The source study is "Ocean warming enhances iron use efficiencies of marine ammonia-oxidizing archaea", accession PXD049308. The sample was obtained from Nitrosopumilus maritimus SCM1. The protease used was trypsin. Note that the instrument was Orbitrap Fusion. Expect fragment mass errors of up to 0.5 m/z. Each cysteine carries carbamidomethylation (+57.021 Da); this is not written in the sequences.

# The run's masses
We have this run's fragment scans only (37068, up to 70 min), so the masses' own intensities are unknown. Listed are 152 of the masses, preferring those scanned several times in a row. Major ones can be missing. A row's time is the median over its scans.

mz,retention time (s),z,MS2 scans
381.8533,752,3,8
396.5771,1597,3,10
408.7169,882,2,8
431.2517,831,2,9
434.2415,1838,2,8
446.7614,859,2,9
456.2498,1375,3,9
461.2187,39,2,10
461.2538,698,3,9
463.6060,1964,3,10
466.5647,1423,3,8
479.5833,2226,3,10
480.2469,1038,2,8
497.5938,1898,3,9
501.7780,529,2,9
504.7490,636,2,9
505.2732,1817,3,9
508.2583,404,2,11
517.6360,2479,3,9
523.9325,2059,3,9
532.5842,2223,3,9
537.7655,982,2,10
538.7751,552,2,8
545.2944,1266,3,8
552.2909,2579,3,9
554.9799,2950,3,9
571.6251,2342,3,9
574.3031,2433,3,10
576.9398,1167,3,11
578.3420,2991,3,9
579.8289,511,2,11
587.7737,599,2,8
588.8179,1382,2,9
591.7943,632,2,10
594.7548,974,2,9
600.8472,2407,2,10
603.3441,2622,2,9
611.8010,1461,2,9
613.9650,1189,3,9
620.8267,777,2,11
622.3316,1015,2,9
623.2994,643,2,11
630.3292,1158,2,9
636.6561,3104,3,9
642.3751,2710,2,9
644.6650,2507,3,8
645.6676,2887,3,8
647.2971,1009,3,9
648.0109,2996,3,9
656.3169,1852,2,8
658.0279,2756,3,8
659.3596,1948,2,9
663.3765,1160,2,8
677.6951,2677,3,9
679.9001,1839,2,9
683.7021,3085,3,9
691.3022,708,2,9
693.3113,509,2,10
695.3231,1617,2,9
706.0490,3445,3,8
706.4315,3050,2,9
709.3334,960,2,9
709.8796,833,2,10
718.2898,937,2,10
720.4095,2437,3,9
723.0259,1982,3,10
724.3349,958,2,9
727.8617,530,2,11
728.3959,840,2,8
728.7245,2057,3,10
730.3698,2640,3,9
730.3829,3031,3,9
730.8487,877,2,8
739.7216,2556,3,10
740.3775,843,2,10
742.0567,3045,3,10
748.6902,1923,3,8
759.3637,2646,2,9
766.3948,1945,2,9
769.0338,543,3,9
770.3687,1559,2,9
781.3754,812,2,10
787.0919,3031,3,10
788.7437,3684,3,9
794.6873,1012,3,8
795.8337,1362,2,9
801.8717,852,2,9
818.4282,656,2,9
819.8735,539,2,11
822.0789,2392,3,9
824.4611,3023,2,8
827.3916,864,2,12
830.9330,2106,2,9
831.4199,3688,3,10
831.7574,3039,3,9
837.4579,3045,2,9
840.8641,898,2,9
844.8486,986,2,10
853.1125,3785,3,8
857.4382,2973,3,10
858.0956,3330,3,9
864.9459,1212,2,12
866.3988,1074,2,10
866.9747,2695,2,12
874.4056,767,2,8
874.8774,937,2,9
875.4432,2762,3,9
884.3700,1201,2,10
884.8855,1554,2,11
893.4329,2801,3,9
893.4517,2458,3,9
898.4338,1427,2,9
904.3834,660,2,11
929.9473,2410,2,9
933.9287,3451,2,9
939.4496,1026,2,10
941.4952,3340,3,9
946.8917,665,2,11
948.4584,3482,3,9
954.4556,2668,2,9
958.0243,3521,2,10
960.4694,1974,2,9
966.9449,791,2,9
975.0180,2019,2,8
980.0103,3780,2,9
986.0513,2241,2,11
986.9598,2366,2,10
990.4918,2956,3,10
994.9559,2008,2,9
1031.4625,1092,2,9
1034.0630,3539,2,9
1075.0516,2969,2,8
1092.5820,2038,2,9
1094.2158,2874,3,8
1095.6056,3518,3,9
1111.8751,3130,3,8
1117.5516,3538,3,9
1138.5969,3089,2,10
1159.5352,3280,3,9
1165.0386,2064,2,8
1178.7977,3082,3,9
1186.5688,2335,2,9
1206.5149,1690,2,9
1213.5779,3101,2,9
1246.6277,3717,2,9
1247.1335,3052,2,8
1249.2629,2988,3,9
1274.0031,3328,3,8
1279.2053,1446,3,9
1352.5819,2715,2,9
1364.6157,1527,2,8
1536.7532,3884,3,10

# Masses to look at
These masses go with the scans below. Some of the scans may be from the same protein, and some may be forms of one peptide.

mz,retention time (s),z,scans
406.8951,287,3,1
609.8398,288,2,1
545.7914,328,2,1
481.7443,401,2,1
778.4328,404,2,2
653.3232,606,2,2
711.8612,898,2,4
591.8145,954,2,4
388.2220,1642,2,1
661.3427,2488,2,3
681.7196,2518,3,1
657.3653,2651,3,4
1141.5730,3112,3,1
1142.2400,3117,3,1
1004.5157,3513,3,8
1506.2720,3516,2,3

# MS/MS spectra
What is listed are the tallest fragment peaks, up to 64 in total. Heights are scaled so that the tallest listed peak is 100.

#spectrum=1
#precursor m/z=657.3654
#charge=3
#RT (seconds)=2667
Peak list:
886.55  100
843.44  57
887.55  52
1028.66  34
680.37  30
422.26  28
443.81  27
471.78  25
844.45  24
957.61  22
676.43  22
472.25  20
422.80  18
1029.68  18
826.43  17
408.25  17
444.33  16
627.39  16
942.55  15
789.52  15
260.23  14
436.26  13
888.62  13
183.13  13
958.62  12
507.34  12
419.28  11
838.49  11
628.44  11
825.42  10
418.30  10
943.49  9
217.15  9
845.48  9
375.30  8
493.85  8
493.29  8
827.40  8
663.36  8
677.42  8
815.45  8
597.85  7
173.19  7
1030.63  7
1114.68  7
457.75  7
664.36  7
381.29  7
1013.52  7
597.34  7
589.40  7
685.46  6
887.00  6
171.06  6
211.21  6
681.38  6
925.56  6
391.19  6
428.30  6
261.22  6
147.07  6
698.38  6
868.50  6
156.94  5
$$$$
First choice: QHGIPFYVAAPLSTIDLK
Confidence: almost certain
Source protein: Putative methylthioribose-1-phosphate isomerase (Nmar_0169, A9A1U4)
Peak assignments:
147.07 y1+
260.23 y2+
375.30 y3+
408.25 a4+
418.30 b4-H2O+
419.28 b4-NH3+
422.26 b7++
436.26 b4+
443.81 y8++
471.78 b8++
507.34 b9++
589.40 y5+
663.36 b6-NH3+
676.43 y6+
677.42 y6+ iso1
680.37 b6+
681.38 b6+ iso1
789.52 y7+
825.42 b7-H2O+
826.43 b7-NH3+
827.40 b7-NH3+ iso1
843.44 b7+
844.45 b7+ iso1
868.50 y8-H2O+
886.55 y8+
925.56 b8-NH3+
942.55 b8+
943.49 b8+ iso1
957.61 y9+
958.62 y9+ iso1
1013.52 b9+
1028.66 y10+
1029.68 y10+ iso1

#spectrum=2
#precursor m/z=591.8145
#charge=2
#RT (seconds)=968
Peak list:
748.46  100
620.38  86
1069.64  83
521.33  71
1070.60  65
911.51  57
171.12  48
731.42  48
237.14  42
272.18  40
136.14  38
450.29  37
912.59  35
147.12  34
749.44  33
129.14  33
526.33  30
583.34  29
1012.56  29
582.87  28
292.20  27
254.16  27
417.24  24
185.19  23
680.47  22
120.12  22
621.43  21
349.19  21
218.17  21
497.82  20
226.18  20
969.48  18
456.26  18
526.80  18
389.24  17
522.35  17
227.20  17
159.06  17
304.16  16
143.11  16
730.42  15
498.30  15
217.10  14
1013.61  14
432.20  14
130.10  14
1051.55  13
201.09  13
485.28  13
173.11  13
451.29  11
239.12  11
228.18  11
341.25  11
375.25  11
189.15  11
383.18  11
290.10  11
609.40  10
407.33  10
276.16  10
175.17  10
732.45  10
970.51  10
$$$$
First choice: IGTYQVATMAK
Confidence: almost certain
Source protein: Putative methylthioribose-1-phosphate isomerase (Nmar_0169, A9A1U4)
Peak assignments:
129.14 y1-H2O+
136.14 imm. Y
143.11 a2+
147.12 y1+
171.12 b2+
218.17 y2+
254.16 b3-H2O+
272.18 b3+
349.19 y3+
407.33 a4+
417.24 b4-H2O+
450.29 y4+
451.29 y4+ iso1
456.26 y8++
521.33 y5+
522.35 y5+ iso1
582.87 precursor-H2O++
620.38 y6+
621.43 y6+ iso1
730.42 y7-H2O+
731.42 y7-NH3+
732.45 y7-NH3+ iso1
748.46 y7+
749.44 y7+ iso1
911.51 y8+
912.59 y8+ iso1
1012.56 y9+
1013.61 y9+ iso1
1051.55 y10-H2O+
1069.64 y10+
1070.60 y10+ iso1

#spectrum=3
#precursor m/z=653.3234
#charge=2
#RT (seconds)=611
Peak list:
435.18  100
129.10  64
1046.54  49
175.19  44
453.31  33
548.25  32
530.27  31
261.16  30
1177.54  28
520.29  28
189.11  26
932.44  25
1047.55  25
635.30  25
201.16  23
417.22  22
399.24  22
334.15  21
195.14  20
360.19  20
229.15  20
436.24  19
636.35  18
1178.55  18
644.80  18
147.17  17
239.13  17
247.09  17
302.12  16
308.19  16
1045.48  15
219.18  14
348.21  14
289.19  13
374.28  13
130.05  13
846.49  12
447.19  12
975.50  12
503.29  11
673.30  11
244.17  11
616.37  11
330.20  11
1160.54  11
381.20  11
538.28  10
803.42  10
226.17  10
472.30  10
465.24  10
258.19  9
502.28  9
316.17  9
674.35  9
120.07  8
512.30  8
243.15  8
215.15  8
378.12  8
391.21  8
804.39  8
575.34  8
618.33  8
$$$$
First choice: KMAEDDIEINK
Confidence: almost certain
Source protein: Putative methylthioribose-1-phosphate isomerase (Nmar_0169, A9A1U4)
Peak assignments:
129.10 y1-H2O+
147.17 y1+
243.15 b2-NH3+ or y2-H2O+
244.17 y2-NH3+
261.16 y2+
374.28 y3+
503.29 y4+
575.34 b5+
616.37 y5+
673.30 b6-NH3+
803.42 b7+
846.49 y7+
932.44 b8+
975.50 y8+
1045.48 b9+
1046.54 y9+
1047.55 y9+ iso1
1160.54 y10-NH3+
1177.54 y10+
1178.55 y10+ iso1

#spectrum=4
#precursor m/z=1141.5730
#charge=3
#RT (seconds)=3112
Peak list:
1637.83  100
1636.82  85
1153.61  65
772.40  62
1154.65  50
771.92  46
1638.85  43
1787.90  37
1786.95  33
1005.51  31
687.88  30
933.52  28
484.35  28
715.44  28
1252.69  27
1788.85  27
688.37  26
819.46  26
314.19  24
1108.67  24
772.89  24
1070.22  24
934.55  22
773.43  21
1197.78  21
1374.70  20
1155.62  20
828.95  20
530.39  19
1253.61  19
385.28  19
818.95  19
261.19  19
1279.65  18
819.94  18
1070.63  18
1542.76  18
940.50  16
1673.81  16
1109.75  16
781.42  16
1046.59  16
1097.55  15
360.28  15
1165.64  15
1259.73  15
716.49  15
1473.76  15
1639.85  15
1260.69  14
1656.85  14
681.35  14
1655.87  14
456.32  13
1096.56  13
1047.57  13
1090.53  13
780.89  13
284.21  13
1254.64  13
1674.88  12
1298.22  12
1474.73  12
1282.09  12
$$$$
First choice: LTAFELQHDGFDVSLIPDTAVGYSMANGLVNK
Confidence: almost certain
Source protein: Putative methylthioribose-1-phosphate isomerase (Nmar_0169, A9A1U4)
Peak assignments:
261.19 y2+
360.28 y3+
456.32 y4-NH3+
530.39 y5+
687.88 b12++
715.44 y7+
716.49 y7+ iso1
780.89 b14++
818.95 y16++
933.52 y9+
934.55 y9+ iso1
940.50 b8+
1046.59 y29+++
1070.63 y30+++
1096.56 y10+
1153.61 y11+
1154.65 y11+ iso1
1252.69 y12+
1253.61 y12+ iso1
1259.73 b11+
1260.69 b11+ iso1
1374.70 b12+ or y26++
1473.76 b13+
1474.73 b13+ iso1
1542.76 b14-H2O+
1636.82 y16+
1637.83 y16+ iso1
1673.81 b15+
1674.88 b15+ iso1
1786.95 b16+
1787.90 b16+ iso1

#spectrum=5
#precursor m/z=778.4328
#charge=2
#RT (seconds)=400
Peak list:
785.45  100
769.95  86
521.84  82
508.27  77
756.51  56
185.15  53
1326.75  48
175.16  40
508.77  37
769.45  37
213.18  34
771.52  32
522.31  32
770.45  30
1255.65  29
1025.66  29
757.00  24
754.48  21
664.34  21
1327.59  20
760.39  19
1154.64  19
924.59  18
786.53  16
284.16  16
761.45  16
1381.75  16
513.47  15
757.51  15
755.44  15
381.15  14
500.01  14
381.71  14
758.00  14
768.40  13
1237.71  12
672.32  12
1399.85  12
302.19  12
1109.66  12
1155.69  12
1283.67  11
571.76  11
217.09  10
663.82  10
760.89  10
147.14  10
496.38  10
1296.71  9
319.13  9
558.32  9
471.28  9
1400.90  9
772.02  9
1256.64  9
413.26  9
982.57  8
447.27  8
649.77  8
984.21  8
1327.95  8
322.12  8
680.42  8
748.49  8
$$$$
First choice: VIATETRPIQQGSR
Confidence: almost certain
Source protein: Putative methylthioribose-1-phosphate isomerase (Nmar_0169, A9A1U4)
Peak assignments:
175.16 y1+
185.15 a2+
213.18 b2+
284.16 b3+
302.19 y3-NH3+
319.13 y3+
447.27 y4+
471.28 y8++
496.38 b5-H2O+
521.84 y9++
558.32 y5-NH3+
672.32 y12++
754.48 b7-NH3+
768.40 y7-NH3+
769.45 precursor-H2O++
771.52 b7+
785.45 y7+
786.53 y7+ iso1
1109.66 b10+
1154.64 y10-NH3+
1155.69 y10-NH3+ iso1
1237.71 b11+
1255.65 y11-NH3+
1256.64 y11-NH3+ iso1
1381.75 b13+

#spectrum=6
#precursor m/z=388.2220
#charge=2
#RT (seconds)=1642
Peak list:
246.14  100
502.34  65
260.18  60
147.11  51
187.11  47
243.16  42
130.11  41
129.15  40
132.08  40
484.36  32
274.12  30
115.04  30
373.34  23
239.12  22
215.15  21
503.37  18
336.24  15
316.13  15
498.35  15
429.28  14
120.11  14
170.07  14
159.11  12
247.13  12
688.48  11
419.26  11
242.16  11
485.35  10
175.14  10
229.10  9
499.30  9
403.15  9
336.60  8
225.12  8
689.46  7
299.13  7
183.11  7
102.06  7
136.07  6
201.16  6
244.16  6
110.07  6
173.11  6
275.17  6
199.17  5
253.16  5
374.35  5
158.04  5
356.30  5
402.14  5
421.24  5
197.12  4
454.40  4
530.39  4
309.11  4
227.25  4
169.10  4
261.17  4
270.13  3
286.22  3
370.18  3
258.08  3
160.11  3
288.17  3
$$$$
First choice: ESGKQVK
Confidence: more likely than not
Could also be: DQTGKVK (less likely)
Source protein: Putative methylthioribose-1-phosphate isomerase (Nmar_0169, A9A1U4), if the peptide is right
Peak assignments (top candidate):
102.06 a1+
129.15 y1-H2O+
147.11 y1+
199.17 b2-H2O+
229.10 y2-NH3+
246.14 y2+ or a3+
274.12 b3+
356.30 y3-H2O+
402.14 b4+
502.34 y4+
503.37 y4+ iso1
530.39 b5+

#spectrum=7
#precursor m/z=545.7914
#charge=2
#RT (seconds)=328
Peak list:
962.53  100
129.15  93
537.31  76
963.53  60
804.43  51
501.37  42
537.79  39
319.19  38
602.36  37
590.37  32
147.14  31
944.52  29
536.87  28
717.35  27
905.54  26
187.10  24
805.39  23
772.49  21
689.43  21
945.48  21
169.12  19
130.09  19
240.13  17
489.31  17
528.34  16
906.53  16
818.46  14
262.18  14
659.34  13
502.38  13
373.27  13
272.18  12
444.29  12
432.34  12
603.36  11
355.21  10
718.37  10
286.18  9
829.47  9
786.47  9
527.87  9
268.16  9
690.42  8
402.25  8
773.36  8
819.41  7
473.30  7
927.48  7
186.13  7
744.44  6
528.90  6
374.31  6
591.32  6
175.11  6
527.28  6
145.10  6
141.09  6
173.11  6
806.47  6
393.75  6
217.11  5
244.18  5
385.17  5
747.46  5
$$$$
First choice: KGSEVTGIGDK
Confidence: almost certain
Source protein: Putative methylthioribose-1-phosphate isomerase (Nmar_0169, A9A1U4)
Peak assignments:
129.15 y1-H2O+
147.14 y1+
169.12 b2-NH3+
186.13 b2+
244.18 y2-H2O+
262.18 y2+
319.19 y3+
385.17 b4-NH3+
402.25 b4+
432.34 y4+
489.31 y5+
501.37 b5+
502.38 b5+ iso1
536.87 precursor-H2O++
590.37 y6+
591.32 y6+ iso1
602.36 b6+
603.36 b6+ iso1
659.34 b7+
689.43 y7+
690.42 y7+ iso1
744.44 a8+
772.49 b8+
773.36 b8+ iso1
818.46 y8+
819.41 y8+ iso1
829.47 b9+
905.54 y9+
906.53 y9+ iso1
927.48 b10-NH3+
944.52 b10+
962.53 y10+
963.53 y10+ iso1

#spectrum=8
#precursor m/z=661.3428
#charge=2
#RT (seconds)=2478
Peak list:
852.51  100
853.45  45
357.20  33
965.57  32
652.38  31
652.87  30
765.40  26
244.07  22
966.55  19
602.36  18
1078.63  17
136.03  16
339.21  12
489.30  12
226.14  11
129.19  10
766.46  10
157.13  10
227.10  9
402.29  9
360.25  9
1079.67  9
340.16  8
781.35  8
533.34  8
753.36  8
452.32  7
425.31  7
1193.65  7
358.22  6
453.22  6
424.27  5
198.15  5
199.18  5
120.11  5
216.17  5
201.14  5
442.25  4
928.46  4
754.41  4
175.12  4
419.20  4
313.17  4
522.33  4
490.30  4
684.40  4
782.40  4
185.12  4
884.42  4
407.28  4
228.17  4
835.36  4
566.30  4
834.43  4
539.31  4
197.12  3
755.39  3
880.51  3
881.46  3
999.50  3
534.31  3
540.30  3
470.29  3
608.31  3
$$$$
First choice: QDLISYLENAR
Confidence: almost certain
Source protein: Putative methylthioribose-1-phosphate isomerase (Nmar_0169, A9A1U4)
Peak assignments:
136.03 imm. Y
157.13 y1-H2O+
175.12 y1+
216.17 a2+
226.14 b2-H2O+
244.07 b2+
339.21 b3-H2O+
357.20 b3+
358.22 b3+ iso1
360.25 y3+
442.25 a4+
452.32 b4-H2O+
470.29 b4+
489.30 y4+
490.30 y4+ iso1
539.31 b5-H2O+
602.36 y5+
652.38 precursor-H2O++
765.40 y6+
766.46 y6+ iso1
834.43 y7-H2O+
835.36 y7-NH3+
852.51 y7+
853.45 y7+ iso1
965.57 y8+
966.55 y8+ iso1
1078.63 y9+
1079.67 y9+ iso1
1193.65 y10+

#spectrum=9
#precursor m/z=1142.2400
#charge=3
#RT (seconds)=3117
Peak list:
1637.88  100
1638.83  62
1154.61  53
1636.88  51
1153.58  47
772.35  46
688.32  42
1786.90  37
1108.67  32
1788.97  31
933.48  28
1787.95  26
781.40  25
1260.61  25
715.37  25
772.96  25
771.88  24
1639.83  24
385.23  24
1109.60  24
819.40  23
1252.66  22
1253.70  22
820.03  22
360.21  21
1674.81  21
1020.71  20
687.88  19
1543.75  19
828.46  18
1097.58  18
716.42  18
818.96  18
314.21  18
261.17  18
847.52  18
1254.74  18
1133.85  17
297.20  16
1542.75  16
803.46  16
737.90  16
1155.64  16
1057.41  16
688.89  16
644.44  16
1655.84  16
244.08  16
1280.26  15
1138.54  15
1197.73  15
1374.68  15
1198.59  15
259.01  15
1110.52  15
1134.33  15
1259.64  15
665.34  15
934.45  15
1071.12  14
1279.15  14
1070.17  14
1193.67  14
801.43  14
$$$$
First choice: LTAFELQHDGFDVSLIPDTAVGYSMANGLVNK picked at isotope +2
Confidence: highly likely
Could also be: LTAFELQHDGFDVSLIPDTAVGYSMAN[Deamidated]GLVNK picked at isotope +1 (less likely)
Source protein: Putative methylthioribose-1-phosphate isomerase (Nmar_0169, A9A1U4)
Peak assignments (top candidate):
244.08 y2-NH3+
261.17 y2+
360.21 y3+
644.44 y6+
688.32 b12++
715.37 y7+
803.46 b7+
819.40 y16++
828.46 y8-H2O+
933.48 y9+
934.45 y9+ iso1
1153.58 y11+
1252.66 y12+
1253.70 y12+ iso1
1259.64 b11+
1280.26 b24-H2O++
1374.68 b12+ or y26++
1542.75 b14-H2O+
1543.75 b14-NH3+
1636.88 y16+
1786.90 b16+
1787.95 b16+ iso1

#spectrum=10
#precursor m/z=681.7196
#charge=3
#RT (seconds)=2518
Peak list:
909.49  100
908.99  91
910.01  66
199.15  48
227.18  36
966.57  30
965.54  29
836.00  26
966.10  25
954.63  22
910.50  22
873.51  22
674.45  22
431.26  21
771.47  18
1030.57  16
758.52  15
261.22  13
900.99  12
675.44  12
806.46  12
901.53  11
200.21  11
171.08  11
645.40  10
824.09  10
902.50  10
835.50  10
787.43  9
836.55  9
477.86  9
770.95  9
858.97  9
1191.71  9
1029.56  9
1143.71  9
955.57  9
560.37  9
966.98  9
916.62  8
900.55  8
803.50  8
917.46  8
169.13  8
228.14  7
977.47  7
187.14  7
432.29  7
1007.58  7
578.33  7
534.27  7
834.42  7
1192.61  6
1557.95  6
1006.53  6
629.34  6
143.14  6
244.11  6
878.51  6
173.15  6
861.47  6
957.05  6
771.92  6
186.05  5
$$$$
First choice: ILFETRPTAINLGWGLNK
Confidence: almost certain
Source protein: Putative methylthioribose-1-phosphate isomerase (Nmar_0169, A9A1U4)
Peak assignments:
199.15 a2+
227.18 b2+
244.11 y2-NH3+
261.22 y2+
431.26 y4+
432.29 y4+ iso1
629.34 b11++
674.45 y6+
675.44 y6+ iso1
770.95 y14++
787.43 y7+
835.50 y15++ or b15++
901.53 y8+
908.99 y16++
965.54 y17++
1029.56 b9+

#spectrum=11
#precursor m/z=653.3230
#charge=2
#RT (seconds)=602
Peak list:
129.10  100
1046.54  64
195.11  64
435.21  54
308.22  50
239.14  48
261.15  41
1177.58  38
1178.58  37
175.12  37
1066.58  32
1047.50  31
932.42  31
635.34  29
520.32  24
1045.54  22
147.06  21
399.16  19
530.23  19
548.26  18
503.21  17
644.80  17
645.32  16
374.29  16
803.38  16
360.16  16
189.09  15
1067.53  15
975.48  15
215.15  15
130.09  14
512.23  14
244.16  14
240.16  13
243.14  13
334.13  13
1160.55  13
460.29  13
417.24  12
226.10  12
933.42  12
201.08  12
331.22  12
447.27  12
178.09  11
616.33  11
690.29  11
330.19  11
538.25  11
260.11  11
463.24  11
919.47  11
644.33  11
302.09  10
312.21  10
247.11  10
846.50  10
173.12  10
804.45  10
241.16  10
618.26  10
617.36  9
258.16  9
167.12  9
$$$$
The same precursor as scan 3 and at about the same time. Recurring here: scan 3's y2+, y3+, y4+, y5+, y7+, y8+, y9+ and y10+.
First choice: KMAEDDIEINK
Confidence: almost certain
Source protein: Putative methylthioribose-1-phosphate isomerase (Nmar_0169, A9A1U4)
Peak assignments:
129.10 y1-H2O+
147.06 y1+
243.14 b2-NH3+ or y2-H2O+
244.16 y2-NH3+
260.11 b2+
261.15 y2+
331.22 b3+
374.29 y3+
460.29 b4+
503.21 y4+
616.33 y5+
644.33 precursor-H2O++
690.29 b6+
803.38 b7+
804.45 b7+ iso1
846.50 y7+
932.42 b8+
933.42 b8+ iso1
975.48 y8+
1045.54 b9+
1046.54 y9+
1047.50 y9+ iso1
1160.55 y10-NH3+
1177.58 y10+

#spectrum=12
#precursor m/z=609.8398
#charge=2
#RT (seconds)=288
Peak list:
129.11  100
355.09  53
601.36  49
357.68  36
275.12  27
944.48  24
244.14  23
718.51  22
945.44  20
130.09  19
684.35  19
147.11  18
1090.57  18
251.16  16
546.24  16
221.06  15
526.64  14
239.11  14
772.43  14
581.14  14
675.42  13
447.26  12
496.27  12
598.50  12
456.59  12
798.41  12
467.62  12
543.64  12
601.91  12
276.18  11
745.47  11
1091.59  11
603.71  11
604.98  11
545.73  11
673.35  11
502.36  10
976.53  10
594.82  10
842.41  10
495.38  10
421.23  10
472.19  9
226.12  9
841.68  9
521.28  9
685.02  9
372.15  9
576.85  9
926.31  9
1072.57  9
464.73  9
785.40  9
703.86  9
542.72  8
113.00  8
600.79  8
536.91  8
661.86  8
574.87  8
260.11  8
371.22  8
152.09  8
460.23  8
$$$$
Compared with scan 7, the neutral mass is about 128.10 Da heavier. Recurring here: scan 7's b8+, b10+ and y1+. Shifted by that mass: scan 7's y3+ to 447.26 (y4+ here), y6+ to 718.51 (y7+ here), y10+ to 1090.57 (y11+ here).
First choice: KGSEVTGIGDKK
Confidence: almost certain
Source protein: Putative methylthioribose-1-phosphate isomerase (Nmar_0169, A9A1U4)
Peak assignments:
129.11 y1-H2O+
147.11 y1+
275.12 y2+
447.26 y4+
536.91 b11++ or y11-H2O++
600.79 precursor-H2O++
718.51 y7+
772.43 b8+
944.48 b10+
1072.57 b11+
1090.57 y11+
1091.59 y11+ iso1

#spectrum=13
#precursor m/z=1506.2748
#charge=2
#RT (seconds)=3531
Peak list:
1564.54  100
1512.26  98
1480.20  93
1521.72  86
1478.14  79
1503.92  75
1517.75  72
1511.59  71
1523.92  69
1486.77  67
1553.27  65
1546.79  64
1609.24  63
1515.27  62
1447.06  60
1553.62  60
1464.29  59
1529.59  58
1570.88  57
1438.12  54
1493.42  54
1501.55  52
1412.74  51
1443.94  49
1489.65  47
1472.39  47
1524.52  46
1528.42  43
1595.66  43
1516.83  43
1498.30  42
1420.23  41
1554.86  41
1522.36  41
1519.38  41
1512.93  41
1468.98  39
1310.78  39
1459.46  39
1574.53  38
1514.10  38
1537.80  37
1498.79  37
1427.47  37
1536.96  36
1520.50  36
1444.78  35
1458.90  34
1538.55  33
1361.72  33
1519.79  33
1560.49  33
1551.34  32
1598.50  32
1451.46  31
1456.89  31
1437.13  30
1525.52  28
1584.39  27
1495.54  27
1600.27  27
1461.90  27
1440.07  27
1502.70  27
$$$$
First choice: TAPDDVNVINPAFDMTPPELITGIITEK
Confidence: about even
Source protein: Putative methylthioribose-1-phosphate isomerase (Nmar_0169, A9A1U4), if the peptide is right
Peak assignments:
1310.78 y12+

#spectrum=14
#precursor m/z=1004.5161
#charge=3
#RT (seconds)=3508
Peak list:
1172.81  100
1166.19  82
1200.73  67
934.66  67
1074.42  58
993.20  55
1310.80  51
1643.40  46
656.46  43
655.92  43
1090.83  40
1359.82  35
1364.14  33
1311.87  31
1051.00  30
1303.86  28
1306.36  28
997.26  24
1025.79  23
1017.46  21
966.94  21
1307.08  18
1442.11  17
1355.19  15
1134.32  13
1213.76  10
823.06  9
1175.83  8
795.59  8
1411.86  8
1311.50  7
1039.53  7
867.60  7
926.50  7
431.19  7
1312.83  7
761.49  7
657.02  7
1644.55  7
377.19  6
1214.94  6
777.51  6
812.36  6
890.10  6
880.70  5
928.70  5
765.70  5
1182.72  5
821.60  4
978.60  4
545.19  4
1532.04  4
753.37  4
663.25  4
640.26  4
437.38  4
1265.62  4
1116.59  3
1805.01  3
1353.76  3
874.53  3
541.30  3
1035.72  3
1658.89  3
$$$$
First choice: TAPDDVNVINPAFDMTPPELITGIITEK
Confidence: highly likely
Source protein: Putative methylthioribose-1-phosphate isomerase (Nmar_0169, A9A1U4)
Peak assignments:
377.19 y3+
655.92 y12++
761.49 y7+
812.36 b8+
874.53 y8+
1039.53 b10+
1116.59 y10+
1213.76 y11+
1214.94 y11+ iso1
1310.80 y12+
1359.82 b26-H2O++
1411.86 y13+
1805.01 y16+

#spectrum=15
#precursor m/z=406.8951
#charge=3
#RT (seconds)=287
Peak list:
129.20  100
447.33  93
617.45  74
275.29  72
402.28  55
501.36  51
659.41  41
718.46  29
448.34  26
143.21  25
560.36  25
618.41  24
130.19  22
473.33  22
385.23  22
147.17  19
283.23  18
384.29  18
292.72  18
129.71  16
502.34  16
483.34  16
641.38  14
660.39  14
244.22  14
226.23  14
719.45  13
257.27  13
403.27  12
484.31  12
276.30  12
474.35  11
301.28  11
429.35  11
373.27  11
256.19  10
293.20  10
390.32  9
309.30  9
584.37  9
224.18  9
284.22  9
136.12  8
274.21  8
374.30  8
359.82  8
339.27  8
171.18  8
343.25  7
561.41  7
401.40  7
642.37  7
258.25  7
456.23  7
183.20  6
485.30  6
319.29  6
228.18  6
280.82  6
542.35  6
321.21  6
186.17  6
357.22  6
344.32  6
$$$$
Same neutral mass as scan 12, at another charge and at about the same time. Recurring here: scan 12's y1+, y2+, y4+ and y7+.
First choice: KGSEVTGIGDKK
Confidence: almost certain
Source protein: Putative methylthioribose-1-phosphate isomerase (Nmar_0169, A9A1U4)
Peak assignments:
129.20 y1-H2O+
147.17 y1+
186.17 b2+
224.18 y4++
256.19 b3-NH3+
257.27 y2-H2O+
275.29 y2+
280.82 y5++
292.72 b6-H2O++
309.30 y6++
321.21 b7-H2O++
359.82 y7++
373.27 y3-NH3+
384.29 b4-H2O+
385.23 b4-NH3+
390.32 y3+
402.28 b4+
403.27 b4+ iso1
429.35 y4-H2O+
447.33 y4+
448.34 y4+ iso1
483.34 b5-H2O+
501.36 b5+
502.34 b5+ iso1
542.35 y5-H2O+
560.36 y5+
561.41 y5+ iso1
584.37 b6-H2O+
617.45 y6+
618.41 y6+ iso1
641.38 b7-H2O+
659.41 b7+
660.39 b7+ iso1
718.46 y7+
719.45 y7+ iso1

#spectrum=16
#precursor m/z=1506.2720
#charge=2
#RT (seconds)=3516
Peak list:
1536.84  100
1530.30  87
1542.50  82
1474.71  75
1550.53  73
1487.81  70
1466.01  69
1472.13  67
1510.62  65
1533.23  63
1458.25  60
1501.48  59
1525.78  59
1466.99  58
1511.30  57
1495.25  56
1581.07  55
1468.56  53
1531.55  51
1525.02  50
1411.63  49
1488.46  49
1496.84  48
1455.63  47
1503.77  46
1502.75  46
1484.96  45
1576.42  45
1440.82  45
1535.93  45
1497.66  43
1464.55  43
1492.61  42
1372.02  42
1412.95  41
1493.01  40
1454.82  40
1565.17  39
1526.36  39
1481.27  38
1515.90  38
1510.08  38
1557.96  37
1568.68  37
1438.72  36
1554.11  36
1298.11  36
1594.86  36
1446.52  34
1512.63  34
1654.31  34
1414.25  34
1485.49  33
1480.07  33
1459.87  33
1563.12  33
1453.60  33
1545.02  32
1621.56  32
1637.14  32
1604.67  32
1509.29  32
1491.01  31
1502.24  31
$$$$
First choice: TAPDDVNVINPAFDMTPPELITGIITEK
Confidence: about even
Source protein: Putative methylthioribose-1-phosphate isomerase (Nmar_0169, A9A1U4), if the peptide is right
Peak assignments: -

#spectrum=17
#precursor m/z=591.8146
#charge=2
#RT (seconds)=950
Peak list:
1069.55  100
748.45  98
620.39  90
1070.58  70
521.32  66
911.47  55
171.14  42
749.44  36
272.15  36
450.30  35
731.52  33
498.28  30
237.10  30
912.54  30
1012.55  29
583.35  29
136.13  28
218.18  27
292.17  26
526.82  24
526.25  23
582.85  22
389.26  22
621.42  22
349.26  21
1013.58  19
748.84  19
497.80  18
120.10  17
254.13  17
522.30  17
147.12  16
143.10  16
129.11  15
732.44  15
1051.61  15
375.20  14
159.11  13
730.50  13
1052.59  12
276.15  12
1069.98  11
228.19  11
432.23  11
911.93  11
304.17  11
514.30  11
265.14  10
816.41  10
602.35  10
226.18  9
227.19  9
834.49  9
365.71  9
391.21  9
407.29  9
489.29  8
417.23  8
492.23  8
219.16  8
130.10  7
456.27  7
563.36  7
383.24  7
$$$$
The same precursor as scan 2 and at about the same time. Shared peaks include scan 2's y4+, y5+, y6+, y7+, y8+, y8++, y9+ and y10+.
First choice: IGTYQVATMAK
Confidence: almost certain
Source protein: Putative methylthioribose-1-phosphate isomerase (Nmar_0169, A9A1U4)
Peak assignments:
129.11 y1-H2O+
136.13 imm. Y
143.10 a2+
147.12 y1+
171.14 b2+
218.18 y2+
254.13 b3-H2O+
272.15 b3+
349.26 y3+
407.29 a4+
417.23 b4-H2O+
432.23 y4-H2O+
450.30 y4+
456.27 y8++
521.32 y5+
522.30 y5+ iso1
563.36 b5+
582.85 precursor-H2O++
602.35 y6-H2O+
620.39 y6+
621.42 y6+ iso1
748.45 y7+
816.41 b8-H2O+
834.49 b8+
911.47 y8+
1012.55 y9+
1013.58 y9+ iso1
1051.61 y10-H2O+
1052.59 y10-H2O+ iso1
1069.55 y10+

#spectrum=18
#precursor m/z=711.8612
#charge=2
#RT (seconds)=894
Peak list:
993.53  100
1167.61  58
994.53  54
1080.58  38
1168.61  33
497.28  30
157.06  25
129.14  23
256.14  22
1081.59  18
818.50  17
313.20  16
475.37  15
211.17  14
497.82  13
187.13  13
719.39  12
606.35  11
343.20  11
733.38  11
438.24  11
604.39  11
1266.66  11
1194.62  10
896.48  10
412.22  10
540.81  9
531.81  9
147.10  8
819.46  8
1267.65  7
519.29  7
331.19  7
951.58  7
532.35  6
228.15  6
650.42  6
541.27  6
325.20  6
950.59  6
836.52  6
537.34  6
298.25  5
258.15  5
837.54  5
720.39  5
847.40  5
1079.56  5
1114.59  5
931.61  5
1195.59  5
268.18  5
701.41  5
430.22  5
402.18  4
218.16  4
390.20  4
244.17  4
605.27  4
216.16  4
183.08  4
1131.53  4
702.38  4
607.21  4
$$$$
First choice: GVVSSPYEESIQK
Confidence: almost certain
Source protein: Putative methylthioribose-1-phosphate isomerase (Nmar_0169, A9A1U4)
Peak assignments:
129.14 a2+ or y1-H2O+
147.10 y1+
157.06 b2+
228.15 a3+
256.14 b3+
258.15 y2-NH3+
325.20 b4-H2O+
343.20 b4+
402.18 a5+
412.22 b5-H2O+
430.22 b5+
475.37 y4+
497.28 y8++
531.81 y9-H2O++
540.81 y9++
604.39 y5+
605.27 y5+ iso1
733.38 y6+
819.46 b8+
896.48 y7+
993.53 y8+
994.53 y8+ iso1
1080.58 y9+
1081.59 y9+ iso1
1131.53 b11-NH3+
1167.61 y10+
1168.61 y10+ iso1
1266.66 y11+
1267.65 y11+ iso1

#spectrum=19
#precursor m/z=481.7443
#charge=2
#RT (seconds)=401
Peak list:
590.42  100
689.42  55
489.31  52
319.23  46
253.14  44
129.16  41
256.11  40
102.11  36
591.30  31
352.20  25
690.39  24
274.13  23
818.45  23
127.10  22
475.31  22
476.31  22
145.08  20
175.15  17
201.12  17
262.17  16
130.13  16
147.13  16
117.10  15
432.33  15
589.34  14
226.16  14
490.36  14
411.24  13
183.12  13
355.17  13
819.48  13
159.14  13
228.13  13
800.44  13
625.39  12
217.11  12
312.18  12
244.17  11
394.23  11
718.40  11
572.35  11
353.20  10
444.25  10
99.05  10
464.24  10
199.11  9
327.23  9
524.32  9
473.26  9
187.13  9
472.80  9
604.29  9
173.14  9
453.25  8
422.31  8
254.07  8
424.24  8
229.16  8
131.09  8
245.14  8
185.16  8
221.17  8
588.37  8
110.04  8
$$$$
Relative to scan 7, the neutral mass is about 128.09 Da lighter. Shared peaks include that scan's y1+, y2+, y3+, y4+, y5+, y6+, y7+ and y8+. Shifted by that mass: that scan's b4+ to 274.13 (b3+ here).
First choice: GSEVTGIGDK
Confidence: almost certain
Source protein: Putative methylthioribose-1-phosphate isomerase (Nmar_0169, A9A1U4)
Peak assignments:
117.10 a2+
127.10 b2-H2O+
129.16 y1-H2O+
145.08 b2+
147.13 y1+
244.17 y2-H2O+
256.11 b3-H2O+
262.17 y2+
274.13 b3+
319.23 y3+
355.17 b4-H2O+
432.33 y4+
453.25 y9++
472.80 precursor-H2O++
489.31 y5+
490.36 y5+ iso1
572.35 y6-H2O+
590.42 y6+
591.30 y6+ iso1
689.42 y7+
690.39 y7+ iso1
800.44 y8-H2O+
818.45 y8+
819.48 y8+ iso1

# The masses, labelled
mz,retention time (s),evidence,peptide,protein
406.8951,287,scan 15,KGSEVTGIGDKK,Putative methylthioribose-1-phosphate isomerase (A9A1U4)
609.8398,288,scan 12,KGSEVTGIGDKK,Putative methylthioribose-1-phosphate isomerase (A9A1U4)
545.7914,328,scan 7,KGSEVTGIGDK,Putative methylthioribose-1-phosphate isomerase (A9A1U4)
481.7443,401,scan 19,GSEVTGIGDK,Putative methylthioribose-1-phosphate isomerase (A9A1U4)
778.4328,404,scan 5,VIATETRPIQQGSR,Putative methylthioribose-1-phosphate isomerase (A9A1U4)
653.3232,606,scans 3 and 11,KMAEDDIEINK,Putative methylthioribose-1-phosphate isomerase (A9A1U4)
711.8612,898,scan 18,GVVSSPYEESIQK,Putative methylthioribose-1-phosphate isomerase (A9A1U4)
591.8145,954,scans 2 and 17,IGTYQVATMAK,Putative methylthioribose-1-phosphate isomerase (A9A1U4)
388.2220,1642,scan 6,ESGKQVK (uncertain),"Putative methylthioribose-1-phosphate isomerase (A9A1U4), if the peptide is right"
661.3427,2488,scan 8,QDLISYLENAR,Putative methylthioribose-1-phosphate isomerase (A9A1U4)
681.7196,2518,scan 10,ILFETRPTAINLGWGLNK,Putative methylthioribose-1-phosphate isomerase (A9A1U4)
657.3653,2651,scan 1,QHGIPFYVAAPLSTIDLK,Putative methylthioribose-1-phosphate isomerase (A9A1U4)
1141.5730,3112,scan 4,LTAFELQHDGFDVSLIPDTAVGYSMANGLVNK,Putative methylthioribose-1-phosphate isomerase (A9A1U4)
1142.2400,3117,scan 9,LTAFELQHDGFDVSLIPDTAVGYSMANGLVNK picked at isotope +2,Putative methylthioribose-1-phosphate isomerase (A9A1U4)
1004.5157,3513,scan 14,TAPDDVNVINPAFDMTPPELITGIITEK,Putative methylthioribose-1-phosphate isomerase (A9A1U4)
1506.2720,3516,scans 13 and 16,TAPDDVNVINPAFDMTPPELITGIITEK (uncertain),"Putative methylthioribose-1-phosphate isomerase (A9A1U4), if the peptide is right"

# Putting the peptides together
- Scans 1, 2, 3, 4, 5, 7, 8, 9, 10, 11, 12, 14, 15, 17, 18 and 19: 12 peptides of Putative methylthioribose-1-phosphate isomerase (Nmar_0169, A9A1U4). These scans cover residues 72-82, 84-101, 125-135, 184-229, 247-275 and 287-339 of its 345 residues. Scans 6, 13 and 16 may belong here too.